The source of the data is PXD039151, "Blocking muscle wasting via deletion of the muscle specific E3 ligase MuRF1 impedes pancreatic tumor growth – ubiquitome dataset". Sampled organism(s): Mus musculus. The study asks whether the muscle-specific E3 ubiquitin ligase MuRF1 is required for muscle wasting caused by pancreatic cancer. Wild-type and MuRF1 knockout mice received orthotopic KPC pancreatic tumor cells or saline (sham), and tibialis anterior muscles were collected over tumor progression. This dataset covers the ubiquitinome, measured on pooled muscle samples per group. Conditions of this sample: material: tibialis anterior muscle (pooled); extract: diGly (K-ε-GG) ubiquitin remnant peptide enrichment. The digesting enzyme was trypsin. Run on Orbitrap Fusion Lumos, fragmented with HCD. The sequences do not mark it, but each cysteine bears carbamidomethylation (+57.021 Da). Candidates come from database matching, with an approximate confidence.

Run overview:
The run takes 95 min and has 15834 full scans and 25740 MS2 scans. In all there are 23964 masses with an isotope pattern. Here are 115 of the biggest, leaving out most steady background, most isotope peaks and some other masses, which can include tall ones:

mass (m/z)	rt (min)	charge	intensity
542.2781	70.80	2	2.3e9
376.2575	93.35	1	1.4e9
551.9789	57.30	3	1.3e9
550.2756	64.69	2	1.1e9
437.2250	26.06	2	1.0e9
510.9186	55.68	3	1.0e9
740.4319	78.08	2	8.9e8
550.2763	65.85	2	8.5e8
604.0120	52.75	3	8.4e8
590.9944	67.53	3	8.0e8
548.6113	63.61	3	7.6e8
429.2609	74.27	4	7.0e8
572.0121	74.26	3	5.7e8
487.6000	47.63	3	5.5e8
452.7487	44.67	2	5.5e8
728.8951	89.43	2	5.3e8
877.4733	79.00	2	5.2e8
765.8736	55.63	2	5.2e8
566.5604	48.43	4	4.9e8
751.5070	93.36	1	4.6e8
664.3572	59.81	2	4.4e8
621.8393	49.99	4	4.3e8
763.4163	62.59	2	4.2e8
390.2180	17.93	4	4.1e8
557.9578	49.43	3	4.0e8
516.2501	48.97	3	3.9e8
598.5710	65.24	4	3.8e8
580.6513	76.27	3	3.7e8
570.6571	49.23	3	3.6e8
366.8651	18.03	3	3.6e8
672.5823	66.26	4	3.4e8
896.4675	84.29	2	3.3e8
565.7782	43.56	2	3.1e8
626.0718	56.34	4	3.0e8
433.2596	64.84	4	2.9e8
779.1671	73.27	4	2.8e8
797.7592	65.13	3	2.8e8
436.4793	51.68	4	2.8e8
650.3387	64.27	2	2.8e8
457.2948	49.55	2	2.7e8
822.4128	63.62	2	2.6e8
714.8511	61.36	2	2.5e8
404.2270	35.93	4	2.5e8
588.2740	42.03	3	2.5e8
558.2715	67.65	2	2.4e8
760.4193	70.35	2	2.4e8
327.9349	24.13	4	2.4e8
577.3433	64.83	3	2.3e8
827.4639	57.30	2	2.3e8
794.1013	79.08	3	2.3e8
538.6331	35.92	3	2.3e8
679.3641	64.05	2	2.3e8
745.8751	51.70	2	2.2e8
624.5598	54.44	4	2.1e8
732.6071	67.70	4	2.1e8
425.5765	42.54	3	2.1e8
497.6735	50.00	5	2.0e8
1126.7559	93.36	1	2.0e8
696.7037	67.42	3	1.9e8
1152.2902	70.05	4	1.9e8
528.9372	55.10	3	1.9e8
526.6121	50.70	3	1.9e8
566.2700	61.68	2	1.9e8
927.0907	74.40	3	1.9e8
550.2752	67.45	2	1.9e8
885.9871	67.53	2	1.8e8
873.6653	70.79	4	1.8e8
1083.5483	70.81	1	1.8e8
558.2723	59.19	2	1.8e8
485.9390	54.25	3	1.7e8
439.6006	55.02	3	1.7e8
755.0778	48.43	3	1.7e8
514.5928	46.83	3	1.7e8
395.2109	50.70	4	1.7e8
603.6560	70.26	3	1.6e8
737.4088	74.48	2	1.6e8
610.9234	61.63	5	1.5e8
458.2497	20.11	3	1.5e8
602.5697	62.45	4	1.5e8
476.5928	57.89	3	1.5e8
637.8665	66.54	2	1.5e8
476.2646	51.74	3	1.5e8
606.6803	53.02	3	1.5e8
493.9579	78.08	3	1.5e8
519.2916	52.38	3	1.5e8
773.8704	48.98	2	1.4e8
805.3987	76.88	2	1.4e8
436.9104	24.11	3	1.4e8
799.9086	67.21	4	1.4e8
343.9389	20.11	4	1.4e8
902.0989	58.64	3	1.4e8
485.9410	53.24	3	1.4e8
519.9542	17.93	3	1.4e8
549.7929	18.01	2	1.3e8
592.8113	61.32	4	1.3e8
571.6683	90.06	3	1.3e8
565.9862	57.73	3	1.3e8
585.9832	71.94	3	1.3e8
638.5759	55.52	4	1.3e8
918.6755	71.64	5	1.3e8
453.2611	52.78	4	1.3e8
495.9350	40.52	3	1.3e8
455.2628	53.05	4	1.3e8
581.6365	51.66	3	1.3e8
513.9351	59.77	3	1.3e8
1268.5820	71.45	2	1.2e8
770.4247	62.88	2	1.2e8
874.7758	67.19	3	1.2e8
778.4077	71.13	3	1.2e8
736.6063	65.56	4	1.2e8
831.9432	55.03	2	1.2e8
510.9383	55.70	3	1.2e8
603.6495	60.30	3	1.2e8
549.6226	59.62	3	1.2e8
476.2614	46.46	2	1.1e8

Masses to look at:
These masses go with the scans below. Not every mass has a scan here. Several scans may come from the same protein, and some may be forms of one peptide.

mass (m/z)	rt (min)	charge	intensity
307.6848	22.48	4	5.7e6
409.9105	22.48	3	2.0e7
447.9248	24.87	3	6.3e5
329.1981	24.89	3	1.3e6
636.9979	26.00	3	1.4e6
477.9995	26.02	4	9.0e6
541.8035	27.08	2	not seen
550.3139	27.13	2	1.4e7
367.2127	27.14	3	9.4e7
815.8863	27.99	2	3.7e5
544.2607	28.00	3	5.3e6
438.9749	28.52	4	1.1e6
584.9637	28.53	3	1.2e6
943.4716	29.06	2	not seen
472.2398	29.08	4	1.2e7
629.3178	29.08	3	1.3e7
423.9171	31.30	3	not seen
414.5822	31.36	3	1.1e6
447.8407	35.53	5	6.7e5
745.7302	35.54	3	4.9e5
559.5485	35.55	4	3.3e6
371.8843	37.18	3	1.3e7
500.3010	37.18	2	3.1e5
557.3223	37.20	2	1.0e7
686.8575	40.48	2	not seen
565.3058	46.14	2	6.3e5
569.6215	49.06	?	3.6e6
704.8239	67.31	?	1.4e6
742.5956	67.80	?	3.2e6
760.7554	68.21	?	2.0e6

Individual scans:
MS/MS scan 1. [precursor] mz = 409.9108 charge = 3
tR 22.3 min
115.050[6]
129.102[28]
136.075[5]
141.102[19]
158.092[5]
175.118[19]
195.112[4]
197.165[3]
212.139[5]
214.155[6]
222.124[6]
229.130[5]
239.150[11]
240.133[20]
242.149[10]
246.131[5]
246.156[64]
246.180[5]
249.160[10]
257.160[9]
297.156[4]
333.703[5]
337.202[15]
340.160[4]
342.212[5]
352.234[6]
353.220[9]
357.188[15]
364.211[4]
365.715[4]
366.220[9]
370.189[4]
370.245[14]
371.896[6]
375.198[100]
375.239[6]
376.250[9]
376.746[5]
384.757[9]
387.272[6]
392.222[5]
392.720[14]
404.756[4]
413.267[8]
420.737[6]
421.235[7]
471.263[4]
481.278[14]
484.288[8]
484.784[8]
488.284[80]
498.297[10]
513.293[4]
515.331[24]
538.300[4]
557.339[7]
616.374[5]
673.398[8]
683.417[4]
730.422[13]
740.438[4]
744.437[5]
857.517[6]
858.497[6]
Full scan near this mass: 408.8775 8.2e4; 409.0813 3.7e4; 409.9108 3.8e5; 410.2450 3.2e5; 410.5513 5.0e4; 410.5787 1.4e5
Call: KQIQK(+114.04)LEAR (prob. 0.50); or KQLQK(+114.04)LEAR (prob. 0.50)
Protein: Myosin-4 (Myh4, Q5SX39) (or a close relative)
Annotation (first sequence):
158.09	y1-NH3+
175.12	y1+
214.16	internal QI-CO
229.13	y2-NH3+
239.15	b2-H2O+
240.13	b2-NH3+
242.15	internal QI
246.16	y2+
257.16	b2+
352.23	b3-H2O+
353.22	b3-NH3+
357.19	y3-H2O+
365.72	y5++
370.25	b3+
375.20	y3+
420.74	y6-H2O++
421.24	y6-NH3++
471.26	y4-NH3+
481.28	b4-NH3+
484.29	internal IQK(+114.04)
488.28	y4+
498.30	b4+
730.42	y5+
740.44	b5+

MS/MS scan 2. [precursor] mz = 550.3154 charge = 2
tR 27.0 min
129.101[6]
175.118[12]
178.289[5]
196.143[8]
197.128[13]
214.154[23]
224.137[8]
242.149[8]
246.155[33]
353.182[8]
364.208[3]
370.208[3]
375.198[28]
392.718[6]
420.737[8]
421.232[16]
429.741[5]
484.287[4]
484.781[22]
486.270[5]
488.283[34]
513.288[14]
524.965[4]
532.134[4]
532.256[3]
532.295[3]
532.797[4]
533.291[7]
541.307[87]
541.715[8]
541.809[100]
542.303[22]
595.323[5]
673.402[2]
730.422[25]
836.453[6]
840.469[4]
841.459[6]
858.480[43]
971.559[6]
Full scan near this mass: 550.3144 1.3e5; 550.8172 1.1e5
Call: QIQK(+114.04)LEAR (prob. 0.50); or QLQK(+114.04)LEAR (prob. 0.50)
Protein: Myosin-4 (Myh4, Q5SX39) (or a close relative)
Annotation (first sequence):
175.12	y1+
214.15	a2+
224.14	b2-H2O+
242.15	b2+
246.16	y2+
353.18	b3-NH3+
370.21	b3+
375.20	y3+
420.74	y6-H2O++
421.23	y6-NH3++
429.74	y6++
484.29	internal IQK(+114.04)
488.28	y4+
541.31	parent-H2O++
541.81	parent-H2O++ 13C
595.32	b4-NH3+
730.42	y5+
836.45	b6-H2O+
840.47	y6-H2O+
858.48	y6+
971.56	y7+

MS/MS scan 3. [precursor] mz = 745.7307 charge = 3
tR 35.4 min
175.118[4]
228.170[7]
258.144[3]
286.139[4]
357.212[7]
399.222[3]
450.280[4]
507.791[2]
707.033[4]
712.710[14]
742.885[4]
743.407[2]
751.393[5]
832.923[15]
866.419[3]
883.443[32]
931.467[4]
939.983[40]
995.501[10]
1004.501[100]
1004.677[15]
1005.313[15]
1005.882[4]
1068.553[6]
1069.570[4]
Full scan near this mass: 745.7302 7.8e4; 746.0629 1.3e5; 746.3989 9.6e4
Call: VKELTYQTEEDRK(+114.04)NVLR (prob. 0.99)
Protein: Myosin-4 (Myh4, Q5SX39) (or a close relative)
Annotation:
175.12	y1+
228.17	b2+
258.14	internal KE
357.21	b3+
450.28	y6++
507.79	y7++
751.39	y11++
832.92	y12++
883.44	y13++
931.47	y14-NH3++
939.98	y14++
995.50	y15-H2O++
1004.50	y15++
1068.55	y16++

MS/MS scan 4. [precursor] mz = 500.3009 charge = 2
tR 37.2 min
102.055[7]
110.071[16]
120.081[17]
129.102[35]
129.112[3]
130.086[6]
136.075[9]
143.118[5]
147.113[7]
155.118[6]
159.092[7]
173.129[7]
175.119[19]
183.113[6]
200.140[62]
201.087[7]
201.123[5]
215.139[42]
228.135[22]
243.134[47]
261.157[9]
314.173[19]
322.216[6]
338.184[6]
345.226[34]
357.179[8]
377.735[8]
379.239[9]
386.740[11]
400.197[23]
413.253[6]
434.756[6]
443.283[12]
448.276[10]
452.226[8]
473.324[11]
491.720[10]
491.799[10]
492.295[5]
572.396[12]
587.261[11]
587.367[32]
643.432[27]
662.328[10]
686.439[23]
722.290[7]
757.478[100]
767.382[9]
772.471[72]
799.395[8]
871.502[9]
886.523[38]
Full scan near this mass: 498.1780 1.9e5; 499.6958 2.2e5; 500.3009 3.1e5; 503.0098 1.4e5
Call: NIEAVKGLR (prob. 0.99)
Protein: Myosin-4 (Myh4, Q5SX39)
Annotation:
102.06	imm E
175.12	y1+
200.14	a2+
228.14	b2+
314.17	internal IEA
322.22	y6++
345.23	y3+
357.18	b3+
377.74	y7-H2O++
386.74	y7++
413.25	b8++
443.28	y8++
473.32	y4+
491.80	parent-NH3++
572.40	y5+
643.43	y6+
772.47	y7+

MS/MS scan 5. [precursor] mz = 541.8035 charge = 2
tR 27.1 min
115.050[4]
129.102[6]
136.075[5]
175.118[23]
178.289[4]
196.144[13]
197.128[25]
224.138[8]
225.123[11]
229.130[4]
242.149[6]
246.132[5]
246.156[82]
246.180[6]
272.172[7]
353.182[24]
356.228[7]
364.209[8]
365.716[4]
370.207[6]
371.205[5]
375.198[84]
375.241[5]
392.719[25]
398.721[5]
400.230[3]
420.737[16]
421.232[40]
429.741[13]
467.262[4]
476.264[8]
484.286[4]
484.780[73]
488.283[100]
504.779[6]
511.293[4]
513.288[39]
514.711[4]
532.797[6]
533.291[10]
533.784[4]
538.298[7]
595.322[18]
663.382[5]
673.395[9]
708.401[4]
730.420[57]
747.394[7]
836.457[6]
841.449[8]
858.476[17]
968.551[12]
Call: (-17.03)-QIQK(+114.04)LEAR (prob. 0.50); or (-17.03)-QLQK(+114.04)LEAR (prob. 0.50)
Protein: Myosin-4 (Myh4, Q5SX39) (or a close relative)
Annotation (first sequence):
175.12	y1+
197.13	a2+
225.12	b2+
229.13	y2-NH3+
242.15	internal IQ
246.16	y2+
353.18	b3+
356.23	internal K(+114.04)L
365.72	y5++
371.21	internal QK(+114.04)
375.20	y3+
420.74	y6-H2O++
421.23	y6-NH3++
429.74	y6++
484.29	internal IQK(+114.04)
488.28	y4+
532.80	parent-H2O++
533.29	parent-NH3++
595.32	b4+
708.40	b5+
730.42	y5+
841.45	y6-NH3+
858.48	y6+

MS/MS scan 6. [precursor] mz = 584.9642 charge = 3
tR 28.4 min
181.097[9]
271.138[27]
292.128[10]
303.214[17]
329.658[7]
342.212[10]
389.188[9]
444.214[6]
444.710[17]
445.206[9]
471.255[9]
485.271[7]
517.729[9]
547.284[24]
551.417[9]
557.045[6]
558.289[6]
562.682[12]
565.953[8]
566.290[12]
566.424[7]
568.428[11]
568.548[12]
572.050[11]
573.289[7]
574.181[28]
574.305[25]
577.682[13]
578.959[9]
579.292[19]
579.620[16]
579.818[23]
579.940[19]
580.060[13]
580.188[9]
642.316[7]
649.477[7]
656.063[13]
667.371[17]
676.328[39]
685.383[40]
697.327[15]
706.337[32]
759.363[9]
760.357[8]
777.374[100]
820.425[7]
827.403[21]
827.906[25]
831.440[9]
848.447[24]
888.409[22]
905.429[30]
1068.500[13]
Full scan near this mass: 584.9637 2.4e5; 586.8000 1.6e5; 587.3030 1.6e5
Call: VK(+114.04)ELTYQTEEDRK (prob. 0.99)
Protein: Myosin-4 (Myh4, Q5SX39) (or a close relative)
Annotation:
292.13	internal YQ
303.21	y2+
329.66	y5-H2O++
342.21	b2+
389.19	y6++
444.21	y7-H2O++
444.71	y7-NH3++
471.26	b3+
485.27	internal K(+114.04)EL
547.28	y4+
578.96	parent-H2O+++
579.29	parent-NH3+++
667.37	b5-H2O+
676.33	y5+
685.38	b5+
697.33	y11-H2O++
706.34	y11++
759.36	y6-H2O+
760.36	y6-NH3+
777.37	y6+
827.40	y12++
827.91	y12++ 13C
848.45	b6+
888.41	y7-NH3+
905.43	y7+
1068.50	y8+

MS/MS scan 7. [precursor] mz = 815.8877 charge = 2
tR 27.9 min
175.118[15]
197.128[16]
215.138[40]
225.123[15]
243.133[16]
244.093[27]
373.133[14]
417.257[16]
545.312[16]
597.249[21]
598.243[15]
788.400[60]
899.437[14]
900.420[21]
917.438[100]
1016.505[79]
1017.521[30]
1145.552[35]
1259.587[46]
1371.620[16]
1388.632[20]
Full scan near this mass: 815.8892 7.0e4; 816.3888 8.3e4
Call: ELENEVENEQK(+114.04)R (prob. 0.99)
Protein: Myosin-4 (Myh4, Q5SX39)
Annotation:
175.12	y1+
215.14	a2+
225.12	b2-H2O+
243.13	b2+
244.09	internal EN
373.13	internal ENE
417.26	y2+
545.31	y3+
597.25	b5-H2O+
788.40	y5+
899.44	y6-H2O+
900.42	y6-NH3+
917.44	y6+
1016.51	y7+
1145.55	y8+
1259.59	y9+
1371.62	y10-NH3+
1388.63	y10+

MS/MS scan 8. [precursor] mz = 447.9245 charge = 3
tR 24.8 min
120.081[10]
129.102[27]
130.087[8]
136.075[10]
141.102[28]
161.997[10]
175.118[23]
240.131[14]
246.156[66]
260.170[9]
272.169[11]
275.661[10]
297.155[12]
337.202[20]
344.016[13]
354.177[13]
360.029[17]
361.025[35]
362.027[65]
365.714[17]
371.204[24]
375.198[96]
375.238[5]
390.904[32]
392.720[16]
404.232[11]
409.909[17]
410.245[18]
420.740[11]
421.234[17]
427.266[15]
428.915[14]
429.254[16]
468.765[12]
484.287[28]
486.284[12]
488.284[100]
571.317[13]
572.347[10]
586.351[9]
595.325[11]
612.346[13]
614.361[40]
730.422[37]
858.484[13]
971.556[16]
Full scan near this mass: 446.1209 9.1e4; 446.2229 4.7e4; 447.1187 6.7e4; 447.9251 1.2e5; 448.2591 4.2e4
Call: K(+114.04)QIQK(+114.04)LEAR (prob. 0.40); or K(+114.04)QLQK(+114.04)LEAR (prob. 0.40)
Protein: Myosin-4 (Myh4, Q5SX39) (or a close relative)
Annotation (first sequence):
175.12	y1+
246.16	y2+
354.18	b2-NH3+
365.71	y5++
371.20	b2+
375.20	y3+
420.74	y6-H2O++
421.23	y6-NH3++
484.29	b3+
486.28	y7++
488.28	y4+
595.33	b4-NH3+
612.35	b4+
730.42	y5+
858.48	y6+
971.56	y7+

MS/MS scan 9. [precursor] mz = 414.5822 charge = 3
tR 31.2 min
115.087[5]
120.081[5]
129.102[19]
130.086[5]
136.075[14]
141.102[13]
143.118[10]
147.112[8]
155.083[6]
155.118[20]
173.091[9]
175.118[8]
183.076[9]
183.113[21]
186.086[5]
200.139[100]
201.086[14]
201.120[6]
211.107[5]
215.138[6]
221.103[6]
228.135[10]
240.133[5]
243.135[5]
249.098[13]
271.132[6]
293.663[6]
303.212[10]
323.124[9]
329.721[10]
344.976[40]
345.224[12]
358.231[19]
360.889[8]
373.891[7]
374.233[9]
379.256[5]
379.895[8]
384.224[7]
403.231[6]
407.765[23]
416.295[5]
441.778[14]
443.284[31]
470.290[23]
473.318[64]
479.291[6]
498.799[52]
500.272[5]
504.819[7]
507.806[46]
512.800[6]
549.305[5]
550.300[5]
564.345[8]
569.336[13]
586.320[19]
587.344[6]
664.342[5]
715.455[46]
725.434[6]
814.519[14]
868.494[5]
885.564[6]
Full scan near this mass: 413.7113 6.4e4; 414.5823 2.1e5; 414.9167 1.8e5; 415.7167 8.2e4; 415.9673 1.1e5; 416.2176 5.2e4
Against scan 4, this peptide measures about 242.14 Da heavier. Recurring here: that scan's b2+. Shifted by that mass, divided by the ion's charge: that scan's y4+ to 715.46 (y5+ here), y5+ to 814.52 (y6+ here), y6+ to 885.56 (y7+ here), y6++ to 443.28 (y7++ here), y7++ to 507.81 (y8++ here).
Call: NIEAVK(+114.04)GLRK (prob. 0.99)
Protein: Myosin-4 (Myh4, Q5SX39)
Annotation:
129.10	y1-H2O+
130.09	y1-NH3+
147.11	y1+
173.09	internal EA-CO
183.08	internal EA-H2O
200.14	a2+
201.09	internal EA
211.11	b2-NH3+
215.14	internal IE-CO
228.14	b2+
243.14	internal IE
303.21	y2+
358.23	y5++
407.77	y6++
416.30	y3+
443.28	y7++
473.32	y4+
498.80	y8-H2O++
507.81	y8++
564.35	y9++
715.46	y5+
814.52	y6+
885.56	y7+

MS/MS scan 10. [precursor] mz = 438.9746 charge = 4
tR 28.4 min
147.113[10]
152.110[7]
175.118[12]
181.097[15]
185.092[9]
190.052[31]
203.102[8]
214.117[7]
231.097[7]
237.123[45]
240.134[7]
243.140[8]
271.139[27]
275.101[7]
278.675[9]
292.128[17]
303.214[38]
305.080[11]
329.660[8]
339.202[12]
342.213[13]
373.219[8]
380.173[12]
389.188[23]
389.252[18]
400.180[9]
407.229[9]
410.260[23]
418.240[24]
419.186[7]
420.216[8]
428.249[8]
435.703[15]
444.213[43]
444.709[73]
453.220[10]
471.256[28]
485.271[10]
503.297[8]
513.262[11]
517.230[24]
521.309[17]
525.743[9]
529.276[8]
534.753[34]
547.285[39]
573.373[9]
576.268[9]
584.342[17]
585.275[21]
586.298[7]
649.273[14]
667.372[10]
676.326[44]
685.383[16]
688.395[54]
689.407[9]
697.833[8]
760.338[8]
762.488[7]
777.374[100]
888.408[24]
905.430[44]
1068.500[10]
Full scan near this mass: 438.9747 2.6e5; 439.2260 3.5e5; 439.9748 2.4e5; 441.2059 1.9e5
Same neutral mass as scan 6, in a different charge state and at about the same time. The peaks in common include that scan's b5+, y2+, y4+, y5+, y6+, y6++, y7+ and y8+.
Call: VK(+114.04)ELTYQTEEDRK (prob. 0.99)
Protein: Myosin-4 (Myh4, Q5SX39) (or a close relative)
Annotation:
147.11	y1+
152.11	y2++
203.10	internal TE-CO
231.10	internal TE
292.13	internal YQ
303.21	y2+
329.66	y5-H2O++
342.21	b2+
389.19	y6++
418.24	y3+
444.21	y7-H2O++
444.71	y7-NH3++
453.22	y7++
471.26	b3+
485.27	internal K(+114.04)EL
525.74	y8-H2O++
529.28	y4-H2O+
534.75	y8++
547.29	y4+
576.27	y9-H2O++
584.34	b4+
585.28	y9++
667.37	b5-H2O+
676.33	y5+
685.38	b5+
697.83	y11-NH3++
760.34	y6-NH3+
777.37	y6+
888.41	y7-NH3+
905.43	y7+
1068.50	y8+

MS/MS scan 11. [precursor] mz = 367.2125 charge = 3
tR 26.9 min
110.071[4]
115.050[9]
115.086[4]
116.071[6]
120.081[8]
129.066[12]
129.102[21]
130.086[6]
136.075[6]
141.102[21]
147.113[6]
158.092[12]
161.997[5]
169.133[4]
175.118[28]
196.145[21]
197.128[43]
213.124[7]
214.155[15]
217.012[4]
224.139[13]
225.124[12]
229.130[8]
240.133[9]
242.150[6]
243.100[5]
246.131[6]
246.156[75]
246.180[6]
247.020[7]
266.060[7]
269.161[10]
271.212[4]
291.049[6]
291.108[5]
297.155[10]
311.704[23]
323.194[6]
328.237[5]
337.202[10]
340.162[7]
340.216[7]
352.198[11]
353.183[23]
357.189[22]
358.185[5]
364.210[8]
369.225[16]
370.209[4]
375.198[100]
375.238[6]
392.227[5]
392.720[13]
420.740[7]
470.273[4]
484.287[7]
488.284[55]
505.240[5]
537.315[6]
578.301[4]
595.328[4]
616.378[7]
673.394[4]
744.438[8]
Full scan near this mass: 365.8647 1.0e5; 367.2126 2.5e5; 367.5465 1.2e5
Call: QIQK(+114.04)LEAR (prob. 0.50); or QLQK(+114.04)LEAR (prob. 0.50)
Protein: Myosin-4 (Myh4, Q5SX39) (or a close relative)
Annotation (first sequence):
158.09	y1-NH3+
175.12	y1+
214.16	a2+
224.14	b2-H2O+
225.12	b2-NH3+
229.13	y2-NH3+
242.15	b2+
246.16	y2+
352.20	b3-H2O+
353.18	b3-NH3+
357.19	y3-H2O+
370.21	b3+
375.20	y3+
420.74	y6-H2O++
470.27	y4-H2O+
484.29	internal IQK(+114.04)
488.28	y4+

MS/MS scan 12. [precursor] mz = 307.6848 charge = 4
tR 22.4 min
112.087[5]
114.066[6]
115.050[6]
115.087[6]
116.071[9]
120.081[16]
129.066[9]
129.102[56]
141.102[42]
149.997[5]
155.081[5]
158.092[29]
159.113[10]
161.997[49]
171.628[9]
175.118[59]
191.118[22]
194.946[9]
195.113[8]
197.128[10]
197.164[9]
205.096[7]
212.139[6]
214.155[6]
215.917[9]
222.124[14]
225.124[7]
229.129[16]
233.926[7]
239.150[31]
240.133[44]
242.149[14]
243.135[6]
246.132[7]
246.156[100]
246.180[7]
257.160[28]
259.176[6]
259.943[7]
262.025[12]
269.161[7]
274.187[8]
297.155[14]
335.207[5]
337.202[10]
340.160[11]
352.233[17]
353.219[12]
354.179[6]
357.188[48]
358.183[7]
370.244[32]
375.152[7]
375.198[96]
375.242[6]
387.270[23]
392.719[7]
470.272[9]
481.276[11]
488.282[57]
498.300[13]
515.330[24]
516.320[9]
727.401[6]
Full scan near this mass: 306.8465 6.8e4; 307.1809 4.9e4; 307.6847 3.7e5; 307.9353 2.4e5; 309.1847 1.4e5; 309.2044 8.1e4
Call: KQIQK(+114.04)LEAR (prob. 0.50); or KQLQK(+114.04)LEAR (prob. 0.50)
Protein: Myosin-4 (Myh4, Q5SX39) (or a close relative)
Annotation (first sequence):
112.09	imm R-NH3
158.09	y1-NH3+
175.12	y1+
214.16	internal QI-CO
225.12	internal LE-H2O
229.13	y2-NH3+
239.15	b2-H2O+
240.13	b2-NH3+
242.15	internal QI
243.14	internal LE
246.16	y2+
257.16	b2+
352.23	b3-H2O+
353.22	b3-NH3+
357.19	y3-H2O+
370.24	b3+
375.20	y3+
470.27	y4-H2O+
481.28	b4-NH3+
488.28	y4+
498.30	b4+

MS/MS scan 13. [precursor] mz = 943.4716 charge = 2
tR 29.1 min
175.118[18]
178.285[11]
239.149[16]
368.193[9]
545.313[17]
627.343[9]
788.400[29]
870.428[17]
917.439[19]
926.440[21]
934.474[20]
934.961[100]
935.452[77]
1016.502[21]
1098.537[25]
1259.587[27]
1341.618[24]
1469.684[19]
Against scan 7, this peptide measures about 255.17 Da heavier. Shared peaks include scan 7's y1+, y3+, y5+, y6+, y7+ and y9+.
Call: VRELENEVENEQK(+114.04)R (prob. 0.99)
Protein: Myosin-4 (Myh4, Q5SX39)
Annotation:
175.12	y1+
239.15	b2-NH3+
368.19	b3-NH3+
545.31	y3+
627.34	b5+
788.40	y5+
870.43	b7+
917.44	y6+
934.96	parent-NH3++
1016.50	y7+
1098.54	b9+
1259.59	y9+
1341.62	b11+
1469.68	b12+

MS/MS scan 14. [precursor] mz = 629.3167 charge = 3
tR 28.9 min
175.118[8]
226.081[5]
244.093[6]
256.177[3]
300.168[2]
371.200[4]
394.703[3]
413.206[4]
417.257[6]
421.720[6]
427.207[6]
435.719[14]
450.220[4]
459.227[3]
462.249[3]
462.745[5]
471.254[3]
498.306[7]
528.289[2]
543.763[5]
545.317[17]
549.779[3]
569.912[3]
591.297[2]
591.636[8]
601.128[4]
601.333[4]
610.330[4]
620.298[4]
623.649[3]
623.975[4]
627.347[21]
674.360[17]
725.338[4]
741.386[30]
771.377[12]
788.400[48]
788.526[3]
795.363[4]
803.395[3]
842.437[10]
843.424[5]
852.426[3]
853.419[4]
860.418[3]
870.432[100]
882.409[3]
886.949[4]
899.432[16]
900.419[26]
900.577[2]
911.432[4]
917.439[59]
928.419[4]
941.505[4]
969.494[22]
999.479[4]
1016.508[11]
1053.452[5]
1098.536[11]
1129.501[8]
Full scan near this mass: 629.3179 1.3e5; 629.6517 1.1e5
Same neutral mass as scan 13, in a different charge state and at about the same time. Recurring here: that scan's b5+, b7+, b9+, y1+, y3+, y5+, y6+ and y7+.
Call: VRELENEVENEQK(+114.04)R (prob. 0.99)
Protein: Myosin-4 (Myh4, Q5SX39)
Annotation:
175.12	y1+
226.08	internal EN-H2O
244.09	internal EN
256.18	b2+
371.20	b6++
394.70	y5++
417.26	y2+
427.21	b7-NH3++
435.72	b7++
450.22	y6-H2O++
459.23	y6++
498.31	b4+
528.29	y3-NH3+
545.32	y3+
549.78	b9++
610.33	b5-NH3+
623.65	parent-NH3+++
627.35	b5+
674.36	y4+
741.39	b6+
771.38	y5-NH3+
788.40	y5+
842.44	a7+
852.43	b7-H2O+
853.42	b7-NH3+
870.43	b7+
899.43	y6-H2O+
900.42	y6-NH3+
917.44	y6+
941.51	a8+
969.49	b8+
999.48	y7-NH3+
1016.51	y7+
1098.54	b9+

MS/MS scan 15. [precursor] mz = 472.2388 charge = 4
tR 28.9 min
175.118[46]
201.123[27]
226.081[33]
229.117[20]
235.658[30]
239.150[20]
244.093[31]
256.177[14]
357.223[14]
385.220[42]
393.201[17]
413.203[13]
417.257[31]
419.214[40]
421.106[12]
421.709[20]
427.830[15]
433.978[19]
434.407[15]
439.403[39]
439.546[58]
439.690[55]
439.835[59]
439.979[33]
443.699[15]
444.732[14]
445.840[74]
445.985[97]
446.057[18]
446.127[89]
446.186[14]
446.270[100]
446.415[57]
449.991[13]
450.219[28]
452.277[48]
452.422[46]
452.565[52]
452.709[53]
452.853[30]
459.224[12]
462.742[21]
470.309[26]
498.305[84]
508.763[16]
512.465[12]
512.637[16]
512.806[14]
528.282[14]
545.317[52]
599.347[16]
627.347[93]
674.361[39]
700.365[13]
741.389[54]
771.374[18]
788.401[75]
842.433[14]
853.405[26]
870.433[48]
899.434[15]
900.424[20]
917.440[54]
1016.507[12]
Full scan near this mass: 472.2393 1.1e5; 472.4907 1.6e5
Same neutral mass as scan 14, in a different charge state and at about the same time. Shared peaks include scan 14's y1+, y2+, y3+, y4+, y5+, y6+, y6++ and y7+.
Call: VRELENEVENEQK(+114.04)R (prob. 0.99)
Protein: Myosin-4 (Myh4, Q5SX39)
Annotation:
175.12	y1+
239.15	b2-NH3+
256.18	b2+
357.22	a3+
385.22	b3+
417.26	y2+
450.22	y6-H2O++
459.22	y6++
470.31	a4+
498.31	b4+
508.76	y7++
528.28	internal RELE
545.32	y3+
627.35	b5+
674.36	y4+
741.39	b6+
771.37	y5-NH3+
788.40	y5+
842.43	a7+
853.41	b7-NH3+
870.43	b7+
899.43	y6-H2O+
900.42	y6-NH3+
917.44	y6+
1016.51	y7+

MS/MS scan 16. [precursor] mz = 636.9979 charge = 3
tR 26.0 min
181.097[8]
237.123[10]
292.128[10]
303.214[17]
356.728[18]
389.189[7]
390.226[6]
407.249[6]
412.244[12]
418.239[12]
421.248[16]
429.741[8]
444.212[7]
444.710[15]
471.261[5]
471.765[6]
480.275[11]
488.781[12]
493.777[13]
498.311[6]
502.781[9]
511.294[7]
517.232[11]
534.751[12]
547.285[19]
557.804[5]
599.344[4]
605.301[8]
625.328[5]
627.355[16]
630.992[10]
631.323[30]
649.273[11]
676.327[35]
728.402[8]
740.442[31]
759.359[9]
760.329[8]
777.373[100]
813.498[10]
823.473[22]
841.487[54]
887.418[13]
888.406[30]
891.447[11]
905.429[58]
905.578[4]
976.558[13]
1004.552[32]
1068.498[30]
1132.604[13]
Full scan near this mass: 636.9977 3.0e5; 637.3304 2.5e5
Compared with scan 6, this peptide measures about 156.10 Da heavier. Shared peaks include scan 6's y2+, y4+, y5+, y6+, y6++, y7+ and y8+. Shifted by that mass: scan 6's b2+ to 498.31 (b3+ here), b3+ to 627.36 (b4+ here), b5+ to 841.49 (b6+ here), b6+ to 1004.55 (b7+ here).
Call: RVK(+114.04)ELTYQTEEDRK (prob. 0.99)
Protein: Myosin-4 (Myh4, Q5SX39) (or a close relative)
Annotation:
292.13	internal YQ
303.21	y2+
389.19	y6++
412.24	b6-H2O++
418.24	y3+
421.25	b6++
444.21	y7-H2O++
444.71	y7-NH3++
493.78	b7-H2O++
498.31	b3+
502.78	b7++
534.75	y8++
547.29	y4+
557.80	b8-H2O++
627.36	b4+
630.99	parent-H2O+++
631.32	parent-NH3+++
676.33	y5+
740.44	b5+
759.36	y6-H2O+
777.37	y6+
813.50	a6+
823.47	b6-H2O+
841.49	b6+
887.42	y7-H2O+
888.41	y7-NH3+
905.43	y7+
976.56	a7+
1004.55	b7+
1068.50	y8+
1132.60	b8+

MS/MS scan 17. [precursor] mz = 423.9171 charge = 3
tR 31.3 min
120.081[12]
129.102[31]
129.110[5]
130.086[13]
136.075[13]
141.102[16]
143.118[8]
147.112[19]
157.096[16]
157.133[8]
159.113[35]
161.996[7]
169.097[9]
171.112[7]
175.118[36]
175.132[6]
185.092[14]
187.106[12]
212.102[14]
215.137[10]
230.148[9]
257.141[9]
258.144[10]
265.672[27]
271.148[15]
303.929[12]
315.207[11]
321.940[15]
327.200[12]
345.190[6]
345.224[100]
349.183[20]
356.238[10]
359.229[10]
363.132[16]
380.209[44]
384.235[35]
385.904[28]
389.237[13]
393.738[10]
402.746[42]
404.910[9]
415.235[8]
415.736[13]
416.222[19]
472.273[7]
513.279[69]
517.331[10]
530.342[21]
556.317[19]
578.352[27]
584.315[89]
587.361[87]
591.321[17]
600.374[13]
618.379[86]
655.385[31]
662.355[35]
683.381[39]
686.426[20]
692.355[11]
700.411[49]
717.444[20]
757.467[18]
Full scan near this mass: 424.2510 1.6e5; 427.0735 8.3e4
Call: RNIEAVK(+114.04)GLR (prob. 0.99)
Protein: Myosin-4 (Myh4, Q5SX39)
Annotation:
175.12	y1+
257.14	b4++
271.15	b2+
345.22	y3+
356.24	a3+
384.24	b3+
513.28	b4+
556.32	a5+
584.32	b5+
587.36	y4+
655.39	a6+
683.38	b6+
686.43	y5+
757.47	y6+

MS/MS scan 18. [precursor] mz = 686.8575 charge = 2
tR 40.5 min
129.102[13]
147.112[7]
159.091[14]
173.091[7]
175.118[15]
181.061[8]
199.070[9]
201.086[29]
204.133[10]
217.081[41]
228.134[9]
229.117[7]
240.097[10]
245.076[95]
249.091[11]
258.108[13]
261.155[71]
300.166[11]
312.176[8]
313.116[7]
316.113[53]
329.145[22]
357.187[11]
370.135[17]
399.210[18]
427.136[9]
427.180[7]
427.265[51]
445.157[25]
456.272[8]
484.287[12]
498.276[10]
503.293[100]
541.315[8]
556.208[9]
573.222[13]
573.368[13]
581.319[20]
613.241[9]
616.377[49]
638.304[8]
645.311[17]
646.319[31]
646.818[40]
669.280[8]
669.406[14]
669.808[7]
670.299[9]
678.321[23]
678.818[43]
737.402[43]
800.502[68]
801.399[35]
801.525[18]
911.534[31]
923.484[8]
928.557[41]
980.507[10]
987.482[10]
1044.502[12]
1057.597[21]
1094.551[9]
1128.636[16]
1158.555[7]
Call: DEAEQLALK(+114.04)GGK (prob. 0.50); or DEAEQIALK(+114.04)GGK (prob. 0.50)
Protein: Myosin-4 (Myh4, Q5SX39) (or a close relative)
Annotation (first sequence):
129.10	y1-H2O+
147.11	y1+
173.09	internal EA-CO
201.09	internal EA
204.13	y2+
217.08	a2+
240.10	internal EQ-H2O
245.08	b2+
258.11	internal EQ
261.16	y3+
300.17	internal K(+114.04)G
316.11	b3+
329.15	internal AEQ
357.19	internal K(+114.04)GG
427.27	internal ALK(+114.04)
445.16	b4+
456.27	y8-NH3++
484.29	internal ALK(+114.04)G
503.29	y4+
573.22	b5+
616.38	y5+
669.28	b6-NH3+
800.50	y7+
911.53	y8-NH3+
928.56	y8+
1057.60	y9+
1094.55	b9-H2O+
1128.64	y10+

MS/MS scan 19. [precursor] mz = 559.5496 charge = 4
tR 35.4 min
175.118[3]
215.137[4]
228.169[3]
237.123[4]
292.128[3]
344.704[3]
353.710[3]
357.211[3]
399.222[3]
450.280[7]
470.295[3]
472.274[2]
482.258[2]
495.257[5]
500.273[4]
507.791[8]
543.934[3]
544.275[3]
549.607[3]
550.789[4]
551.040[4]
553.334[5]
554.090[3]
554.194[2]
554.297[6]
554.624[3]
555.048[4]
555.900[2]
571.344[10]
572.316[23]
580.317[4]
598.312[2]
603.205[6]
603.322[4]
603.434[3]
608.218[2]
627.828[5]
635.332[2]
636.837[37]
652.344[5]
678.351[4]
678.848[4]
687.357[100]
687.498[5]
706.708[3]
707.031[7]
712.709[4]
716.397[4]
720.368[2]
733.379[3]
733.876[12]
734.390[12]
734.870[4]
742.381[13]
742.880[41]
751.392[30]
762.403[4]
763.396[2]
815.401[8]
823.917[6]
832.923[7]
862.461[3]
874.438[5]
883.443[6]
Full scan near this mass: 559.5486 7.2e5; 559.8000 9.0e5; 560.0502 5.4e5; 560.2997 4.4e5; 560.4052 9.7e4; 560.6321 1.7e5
Same neutral mass as scan 3, in a different charge state and at about the same time. Recurring here: scan 3's b2+, b3+, y1+, y6++, y7++, y11++, y12++ and y13++.
Call: VKELTYQTEEDRK(+114.04)NVLR (prob. 0.99)
Protein: Myosin-4 (Myh4, Q5SX39) (or a close relative)
Annotation:
175.12	y1+
215.14	internal LT
228.17	b2+
292.13	internal YQ
357.21	b3+
450.28	y6++
470.30	b4+
472.27	internal KELT
482.26	b8++
507.79	y7++
553.33	b5-H2O+
555.05	parent-H2O++++
571.34	b5+
572.32	y8++
627.83	y9-H2O++
636.84	y9++
678.35	y10-H2O++
678.85	y10-NH3++
687.36	y10++
712.71	y16+++
716.40	b6-H2O+
742.38	y11-H2O++
742.88	y11-NH3++
751.39	y11++
823.92	y12-H2O++
832.92	y12++
862.46	b7+
874.44	y13-H2O++
883.44	y13++

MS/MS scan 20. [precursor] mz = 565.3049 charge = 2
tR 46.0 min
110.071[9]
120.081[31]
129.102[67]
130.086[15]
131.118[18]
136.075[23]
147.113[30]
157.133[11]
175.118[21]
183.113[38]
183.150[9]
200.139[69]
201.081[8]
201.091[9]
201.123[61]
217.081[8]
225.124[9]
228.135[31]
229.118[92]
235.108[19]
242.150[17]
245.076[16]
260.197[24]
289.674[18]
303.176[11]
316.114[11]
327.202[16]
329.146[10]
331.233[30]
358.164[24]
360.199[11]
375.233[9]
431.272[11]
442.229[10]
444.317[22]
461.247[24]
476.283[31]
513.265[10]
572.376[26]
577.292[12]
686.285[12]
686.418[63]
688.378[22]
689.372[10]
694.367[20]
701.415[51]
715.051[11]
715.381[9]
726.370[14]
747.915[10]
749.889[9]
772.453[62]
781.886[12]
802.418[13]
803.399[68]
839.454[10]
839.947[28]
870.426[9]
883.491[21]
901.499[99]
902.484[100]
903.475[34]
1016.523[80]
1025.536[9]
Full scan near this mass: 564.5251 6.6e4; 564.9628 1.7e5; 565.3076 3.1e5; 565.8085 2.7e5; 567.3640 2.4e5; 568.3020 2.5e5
Call: LDEAEQLALK (prob. 0.45); or LDEAEQIALK (prob. 0.45)
Protein: Myosin-4 (Myh4, Q5SX39) (or a close relative)
Annotation (first sequence):
129.10	y1-H2O+
130.09	y1-NH3+
147.11	y1+
201.12	a2+
229.12	b2+
260.20	y2+
316.11	internal DEA
329.15	internal AEQ
331.23	y3+
358.16	b3+
442.23	internal AEQL
444.32	y4+
572.38	y5+
701.42	y6+
772.45	y7+
870.43	b8+
883.49	y8-H2O+
901.50	y8+
1016.52	y9+

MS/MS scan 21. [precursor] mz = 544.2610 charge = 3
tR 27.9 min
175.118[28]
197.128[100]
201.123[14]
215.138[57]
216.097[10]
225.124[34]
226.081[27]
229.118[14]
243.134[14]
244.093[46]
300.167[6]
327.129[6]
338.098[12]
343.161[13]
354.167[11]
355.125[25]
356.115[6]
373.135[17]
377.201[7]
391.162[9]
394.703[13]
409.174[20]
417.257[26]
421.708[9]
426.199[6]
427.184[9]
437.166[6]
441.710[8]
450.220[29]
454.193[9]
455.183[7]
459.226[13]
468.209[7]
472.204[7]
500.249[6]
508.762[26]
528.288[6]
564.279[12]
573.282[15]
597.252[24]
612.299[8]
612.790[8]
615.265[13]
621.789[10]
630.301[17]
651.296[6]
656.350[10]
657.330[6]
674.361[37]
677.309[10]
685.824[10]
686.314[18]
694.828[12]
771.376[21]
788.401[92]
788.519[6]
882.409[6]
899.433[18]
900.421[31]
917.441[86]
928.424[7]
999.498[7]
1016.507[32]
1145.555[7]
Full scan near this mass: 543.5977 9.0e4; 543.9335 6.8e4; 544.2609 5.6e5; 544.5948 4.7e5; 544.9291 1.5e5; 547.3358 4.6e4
Same neutral mass as scan 7, at another charge and at about the same time. The peaks in common include scan 7's b2+, y1+, y2+, y5+, y6+, y7+ and y8+.
Call: ELENEVENEQK(+114.04)R (prob. 0.99)
Protein: Myosin-4 (Myh4, Q5SX39)
Annotation:
175.12	y1+
201.12	internal EV-CO
215.14	a2+
216.10	internal EN-CO
225.12	b2-H2O+
226.08	internal EN-H2O
229.12	internal EV
243.13	b2+
244.09	internal EN
343.16	internal NEV
354.17	b3-H2O+
355.13	internal ENE-H2O
373.14	internal ENE
394.70	y5++
417.26	y2+
450.22	y6-H2O++
459.23	y6++
468.21	b4-H2O+
472.20	internal ENEV
500.25	y7-NH3++
508.76	y7++
528.29	y3-NH3+
564.28	y8-H2O++
573.28	y8++
597.25	b5-H2O+
615.27	b5+
621.79	y9-NH3++
630.30	y9++
656.35	y4-H2O+
657.33	y4-NH3+
674.36	y4+
685.82	y10-H2O++
686.31	y10-NH3++
694.83	y10++
771.38	y5-NH3+
788.40	y5+
899.43	y6-H2O+
900.42	y6-NH3+
917.44	y6+
999.50	y7-NH3+
1016.51	y7+
1145.56	y8+

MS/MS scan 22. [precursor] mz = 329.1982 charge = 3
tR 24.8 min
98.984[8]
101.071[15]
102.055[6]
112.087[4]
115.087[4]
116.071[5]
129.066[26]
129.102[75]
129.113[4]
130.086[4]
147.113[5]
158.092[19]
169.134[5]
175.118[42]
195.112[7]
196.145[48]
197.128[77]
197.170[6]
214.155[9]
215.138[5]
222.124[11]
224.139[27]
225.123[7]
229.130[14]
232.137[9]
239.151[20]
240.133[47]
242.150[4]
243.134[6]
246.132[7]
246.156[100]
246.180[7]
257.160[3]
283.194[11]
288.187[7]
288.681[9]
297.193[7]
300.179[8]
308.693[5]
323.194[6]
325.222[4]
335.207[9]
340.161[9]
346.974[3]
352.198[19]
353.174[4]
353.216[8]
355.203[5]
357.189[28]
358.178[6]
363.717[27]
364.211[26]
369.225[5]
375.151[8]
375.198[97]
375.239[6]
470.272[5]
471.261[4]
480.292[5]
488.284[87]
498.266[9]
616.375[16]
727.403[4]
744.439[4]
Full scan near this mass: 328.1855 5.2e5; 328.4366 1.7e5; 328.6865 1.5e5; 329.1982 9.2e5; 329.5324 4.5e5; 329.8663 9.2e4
Call: QIQKLEAR (prob. 0.50); or QLQKLEAR (prob. 0.50)
Protein: Myosin-4 (Myh4, Q5SX39) (or a close relative)
Annotation (first sequence):
101.07	a1+
102.06	imm E
112.09	imm R-NH3
129.11	imm R
158.09	y1-NH3+
175.12	y1+
214.16	a2+
215.14	internal LE-CO
224.14	b2-H2O+
225.12	b2-NH3+
229.13	y2-NH3+
242.15	b2+
243.13	internal LE
246.16	y2+
257.16	internal QK
297.19	b5-H2O++
300.18	y5-NH3++
308.69	y5++
323.19	parent-H2O+++
352.20	b3-H2O+
357.19	y3-H2O+
363.72	y6-H2O++
364.21	y6-NH3++
375.20	y3+
470.27	y4-H2O+
471.26	y4-NH3+
480.29	b4-H2O+
488.28	y4+
616.38	y5+
727.40	y6-NH3+
744.44	y6+

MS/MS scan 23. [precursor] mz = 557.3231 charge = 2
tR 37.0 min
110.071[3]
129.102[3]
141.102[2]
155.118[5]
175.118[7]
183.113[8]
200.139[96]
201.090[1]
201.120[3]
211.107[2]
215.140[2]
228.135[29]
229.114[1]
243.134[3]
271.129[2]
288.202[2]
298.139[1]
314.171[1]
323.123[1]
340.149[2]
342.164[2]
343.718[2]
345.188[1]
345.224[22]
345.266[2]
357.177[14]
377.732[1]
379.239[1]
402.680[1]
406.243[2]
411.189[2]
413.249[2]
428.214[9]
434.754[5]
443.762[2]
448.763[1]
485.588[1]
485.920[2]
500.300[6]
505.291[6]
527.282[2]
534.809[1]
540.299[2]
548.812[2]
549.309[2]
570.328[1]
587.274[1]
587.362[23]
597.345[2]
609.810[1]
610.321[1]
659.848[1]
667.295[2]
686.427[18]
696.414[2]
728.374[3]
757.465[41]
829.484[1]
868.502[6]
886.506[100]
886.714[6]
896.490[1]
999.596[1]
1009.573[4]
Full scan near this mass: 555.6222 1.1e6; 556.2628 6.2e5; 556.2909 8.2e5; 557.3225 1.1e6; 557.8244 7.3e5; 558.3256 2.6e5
Against scan 4, the neutral mass is about 114.04 Da heavier. The peaks in common include that scan's b2+, b3+, y1+ and y3+. Moved by the same mass, divided by the ion's charge: scan 4's y4+ to 587.36, y5+ to 686.43, y6+ to 757.47, y6++ to 379.24, y7+ to 886.51.
Call: NIEAVK(+114.04)GLR (prob. 0.99)
Protein: Myosin-4 (Myh4, Q5SX39)
Annotation:
175.12	y1+
200.14	a2+
211.11	b2-NH3+
215.14	internal IE-CO
228.14	b2+
243.13	internal IE
288.20	y2+
314.17	internal IEA
340.15	b3-NH3+
343.72	y5++
345.22	y3+
357.18	b3+
379.24	y6++
411.19	b4-NH3+
413.25	internal AVK(+114.04)
428.21	b4+
434.75	y7-H2O++
443.76	y7++
500.30	y8++
527.28	b5+
548.81	parent-NH3++
549.31	parent-NH3++ 13C
570.33	y4-NH3+
587.36	y4+
686.43	y5+
757.47	y6+
868.50	y7-H2O+
886.51	y7+
999.60	y8+

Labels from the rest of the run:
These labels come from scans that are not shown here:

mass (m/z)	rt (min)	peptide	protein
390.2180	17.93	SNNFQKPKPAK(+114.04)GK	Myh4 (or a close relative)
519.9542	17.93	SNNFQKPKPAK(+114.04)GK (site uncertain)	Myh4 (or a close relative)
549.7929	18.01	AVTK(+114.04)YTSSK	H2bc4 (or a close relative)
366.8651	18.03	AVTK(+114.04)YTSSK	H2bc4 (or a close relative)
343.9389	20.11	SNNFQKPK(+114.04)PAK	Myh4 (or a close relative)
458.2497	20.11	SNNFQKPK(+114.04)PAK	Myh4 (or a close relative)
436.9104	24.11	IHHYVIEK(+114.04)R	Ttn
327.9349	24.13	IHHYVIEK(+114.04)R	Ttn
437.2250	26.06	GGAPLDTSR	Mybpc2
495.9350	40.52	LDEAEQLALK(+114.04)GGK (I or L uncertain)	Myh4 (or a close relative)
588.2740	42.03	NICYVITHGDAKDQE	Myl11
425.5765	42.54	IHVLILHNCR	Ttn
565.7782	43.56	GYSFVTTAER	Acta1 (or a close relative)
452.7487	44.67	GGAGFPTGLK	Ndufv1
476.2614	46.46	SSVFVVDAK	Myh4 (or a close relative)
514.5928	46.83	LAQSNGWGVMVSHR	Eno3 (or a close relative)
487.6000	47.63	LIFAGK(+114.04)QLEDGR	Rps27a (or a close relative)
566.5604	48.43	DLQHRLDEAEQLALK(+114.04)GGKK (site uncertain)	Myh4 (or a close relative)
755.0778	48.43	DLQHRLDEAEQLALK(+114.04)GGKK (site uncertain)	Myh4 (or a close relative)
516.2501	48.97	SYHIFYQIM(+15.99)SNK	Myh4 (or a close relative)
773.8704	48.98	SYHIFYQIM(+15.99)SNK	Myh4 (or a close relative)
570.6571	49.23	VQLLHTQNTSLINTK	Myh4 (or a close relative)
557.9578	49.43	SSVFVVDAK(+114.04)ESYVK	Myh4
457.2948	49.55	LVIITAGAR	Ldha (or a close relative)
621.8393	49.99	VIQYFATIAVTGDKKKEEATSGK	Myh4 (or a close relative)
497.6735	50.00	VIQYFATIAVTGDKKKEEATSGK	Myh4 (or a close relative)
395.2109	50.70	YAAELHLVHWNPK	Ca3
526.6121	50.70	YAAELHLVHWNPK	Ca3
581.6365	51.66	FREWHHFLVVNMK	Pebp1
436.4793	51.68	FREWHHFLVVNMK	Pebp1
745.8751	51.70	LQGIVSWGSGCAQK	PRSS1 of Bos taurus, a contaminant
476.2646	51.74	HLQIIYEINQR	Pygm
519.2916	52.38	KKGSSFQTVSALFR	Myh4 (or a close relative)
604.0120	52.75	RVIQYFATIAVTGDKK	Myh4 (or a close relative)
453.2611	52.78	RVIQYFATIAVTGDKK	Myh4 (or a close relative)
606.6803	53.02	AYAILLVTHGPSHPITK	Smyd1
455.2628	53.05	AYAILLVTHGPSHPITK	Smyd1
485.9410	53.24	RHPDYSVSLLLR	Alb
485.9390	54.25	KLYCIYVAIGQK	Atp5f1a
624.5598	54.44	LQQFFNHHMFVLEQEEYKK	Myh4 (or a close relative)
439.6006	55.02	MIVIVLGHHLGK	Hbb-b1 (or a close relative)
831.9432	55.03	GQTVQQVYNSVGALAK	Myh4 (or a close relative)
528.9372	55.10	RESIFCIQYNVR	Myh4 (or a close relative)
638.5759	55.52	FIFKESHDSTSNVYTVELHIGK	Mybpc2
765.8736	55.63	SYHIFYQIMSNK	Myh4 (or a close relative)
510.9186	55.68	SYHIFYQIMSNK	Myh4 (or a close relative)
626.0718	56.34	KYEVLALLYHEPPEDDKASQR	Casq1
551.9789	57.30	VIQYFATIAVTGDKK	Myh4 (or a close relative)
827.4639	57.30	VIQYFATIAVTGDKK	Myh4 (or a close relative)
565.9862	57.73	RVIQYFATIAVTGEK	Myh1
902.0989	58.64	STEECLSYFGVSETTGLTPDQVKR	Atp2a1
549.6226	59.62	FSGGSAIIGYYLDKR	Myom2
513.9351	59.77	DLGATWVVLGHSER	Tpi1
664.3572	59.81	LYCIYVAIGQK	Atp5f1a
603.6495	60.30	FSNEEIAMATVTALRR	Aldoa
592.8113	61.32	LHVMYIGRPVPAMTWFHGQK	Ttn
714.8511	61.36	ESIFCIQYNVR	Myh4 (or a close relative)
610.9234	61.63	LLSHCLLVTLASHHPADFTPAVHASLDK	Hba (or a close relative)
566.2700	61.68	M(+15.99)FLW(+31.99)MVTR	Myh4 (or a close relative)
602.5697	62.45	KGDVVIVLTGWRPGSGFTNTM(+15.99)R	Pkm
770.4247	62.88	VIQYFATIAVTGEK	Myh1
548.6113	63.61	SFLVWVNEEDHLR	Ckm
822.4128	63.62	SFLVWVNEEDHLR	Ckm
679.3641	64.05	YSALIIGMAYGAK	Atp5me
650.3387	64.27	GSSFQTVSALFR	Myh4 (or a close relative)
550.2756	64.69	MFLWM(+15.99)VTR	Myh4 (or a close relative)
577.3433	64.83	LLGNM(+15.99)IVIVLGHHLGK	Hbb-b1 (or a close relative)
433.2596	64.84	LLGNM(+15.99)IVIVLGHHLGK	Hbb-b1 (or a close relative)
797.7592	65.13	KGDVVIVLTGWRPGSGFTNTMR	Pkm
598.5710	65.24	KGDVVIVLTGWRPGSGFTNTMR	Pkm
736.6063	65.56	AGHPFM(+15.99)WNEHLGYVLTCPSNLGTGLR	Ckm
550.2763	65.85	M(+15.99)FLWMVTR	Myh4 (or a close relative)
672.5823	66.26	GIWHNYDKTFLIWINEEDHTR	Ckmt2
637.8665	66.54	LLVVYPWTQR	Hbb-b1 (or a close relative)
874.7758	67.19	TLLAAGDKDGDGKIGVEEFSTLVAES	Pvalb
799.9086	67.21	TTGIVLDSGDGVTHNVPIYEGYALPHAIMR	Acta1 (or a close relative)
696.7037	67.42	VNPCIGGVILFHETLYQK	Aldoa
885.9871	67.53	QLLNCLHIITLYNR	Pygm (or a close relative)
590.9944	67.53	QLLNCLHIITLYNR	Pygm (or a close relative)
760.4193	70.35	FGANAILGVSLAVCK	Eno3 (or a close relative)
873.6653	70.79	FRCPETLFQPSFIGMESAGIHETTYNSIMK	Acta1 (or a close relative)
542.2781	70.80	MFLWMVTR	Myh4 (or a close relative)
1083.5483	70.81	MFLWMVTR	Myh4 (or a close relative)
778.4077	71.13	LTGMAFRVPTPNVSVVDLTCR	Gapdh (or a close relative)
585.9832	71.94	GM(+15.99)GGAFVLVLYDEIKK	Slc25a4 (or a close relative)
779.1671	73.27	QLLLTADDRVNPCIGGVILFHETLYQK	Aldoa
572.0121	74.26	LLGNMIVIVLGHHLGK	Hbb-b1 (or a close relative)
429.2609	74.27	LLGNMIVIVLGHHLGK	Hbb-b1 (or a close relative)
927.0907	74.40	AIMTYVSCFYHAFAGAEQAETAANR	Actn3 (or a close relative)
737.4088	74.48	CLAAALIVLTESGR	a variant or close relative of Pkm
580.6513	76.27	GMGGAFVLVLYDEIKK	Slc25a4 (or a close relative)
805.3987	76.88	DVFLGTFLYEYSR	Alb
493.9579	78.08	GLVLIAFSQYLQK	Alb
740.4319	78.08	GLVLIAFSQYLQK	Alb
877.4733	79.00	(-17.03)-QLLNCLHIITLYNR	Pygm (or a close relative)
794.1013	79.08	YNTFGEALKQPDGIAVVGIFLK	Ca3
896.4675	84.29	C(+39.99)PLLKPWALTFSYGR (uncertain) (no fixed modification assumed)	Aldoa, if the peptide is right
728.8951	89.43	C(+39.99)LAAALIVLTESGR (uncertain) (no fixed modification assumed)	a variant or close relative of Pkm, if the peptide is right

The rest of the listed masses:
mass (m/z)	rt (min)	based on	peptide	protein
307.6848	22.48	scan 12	KQIQK(+114.04)LEAR (I or L uncertain)	Myh4 (or a close relative)
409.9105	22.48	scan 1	KQIQK(+114.04)LEAR (I or L uncertain)	Myh4 (or a close relative)
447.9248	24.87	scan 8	K(+114.04)QIQK(+114.04)LEAR (I or L uncertain)	Myh4 (or a close relative)
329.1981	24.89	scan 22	QIQKLEAR (I or L uncertain)	Myh4 (or a close relative)
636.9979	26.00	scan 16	RVK(+114.04)ELTYQTEEDRK	Myh4 (or a close relative)
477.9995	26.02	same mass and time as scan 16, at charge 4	RVK(+114.04)ELTYQTEEDRK	Myh4 (or a close relative)
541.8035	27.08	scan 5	(-17.03)-QIQK(+114.04)LEAR (I or L uncertain)	Myh4 (or a close relative)
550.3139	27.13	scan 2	QIQK(+114.04)LEAR (I or L uncertain)	Myh4 (or a close relative)
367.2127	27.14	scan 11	QIQK(+114.04)LEAR (I or L uncertain)	Myh4 (or a close relative)
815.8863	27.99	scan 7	ELENEVENEQK(+114.04)R	Myh4
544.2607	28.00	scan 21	ELENEVENEQK(+114.04)R	Myh4
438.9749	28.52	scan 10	VK(+114.04)ELTYQTEEDRK	Myh4 (or a close relative)
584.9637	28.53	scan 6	VK(+114.04)ELTYQTEEDRK	Myh4 (or a close relative)
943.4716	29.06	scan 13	VRELENEVENEQK(+114.04)R	Myh4
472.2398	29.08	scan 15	VRELENEVENEQK(+114.04)R	Myh4
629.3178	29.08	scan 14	VRELENEVENEQK(+114.04)R	Myh4
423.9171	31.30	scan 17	RNIEAVK(+114.04)GLR	Myh4
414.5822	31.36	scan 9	NIEAVK(+114.04)GLRK	Myh4
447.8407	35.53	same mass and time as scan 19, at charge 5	VKELTYQTEEDRK(+114.04)NVLR	Myh4 (or a close relative)
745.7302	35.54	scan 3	VKELTYQTEEDRK(+114.04)NVLR	Myh4 (or a close relative)
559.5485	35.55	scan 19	VKELTYQTEEDRK(+114.04)NVLR	Myh4 (or a close relative)
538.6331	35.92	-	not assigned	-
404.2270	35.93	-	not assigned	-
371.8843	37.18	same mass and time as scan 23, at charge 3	NIEAVK(+114.04)GLR	Myh4
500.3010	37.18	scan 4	NIEAVKGLR	Myh4
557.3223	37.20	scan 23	NIEAVK(+114.04)GLR	Myh4
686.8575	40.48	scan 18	DEAEQLALK(+114.04)GGK (I or L uncertain)	Myh4 (or a close relative)
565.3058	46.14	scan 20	LDEAEQLALK (I or L uncertain)	Myh4 (or a close relative)
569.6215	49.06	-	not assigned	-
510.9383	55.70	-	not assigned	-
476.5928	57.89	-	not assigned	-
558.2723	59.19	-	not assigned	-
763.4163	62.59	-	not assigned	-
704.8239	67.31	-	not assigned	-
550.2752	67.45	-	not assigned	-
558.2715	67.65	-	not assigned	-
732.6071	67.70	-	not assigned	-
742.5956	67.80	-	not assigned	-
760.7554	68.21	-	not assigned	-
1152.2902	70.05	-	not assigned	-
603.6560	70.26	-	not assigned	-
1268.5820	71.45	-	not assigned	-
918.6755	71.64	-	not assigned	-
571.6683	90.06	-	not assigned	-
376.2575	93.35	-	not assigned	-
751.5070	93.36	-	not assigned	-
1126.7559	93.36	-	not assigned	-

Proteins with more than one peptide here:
- Scans 1, 2, 3, 4, 5, 6, 7, 8, 9, 10, 11, 12, 13, 14, 15, 16, 17, 18, 19, 20, 21, 22 and 23: 12 peptides of Myosin-4 (Myh4, Q5SX39). These scans cover residues 1801-1846 and 1850-1867 of its 1939 residues. 7 of the peptides could also come from a close relative.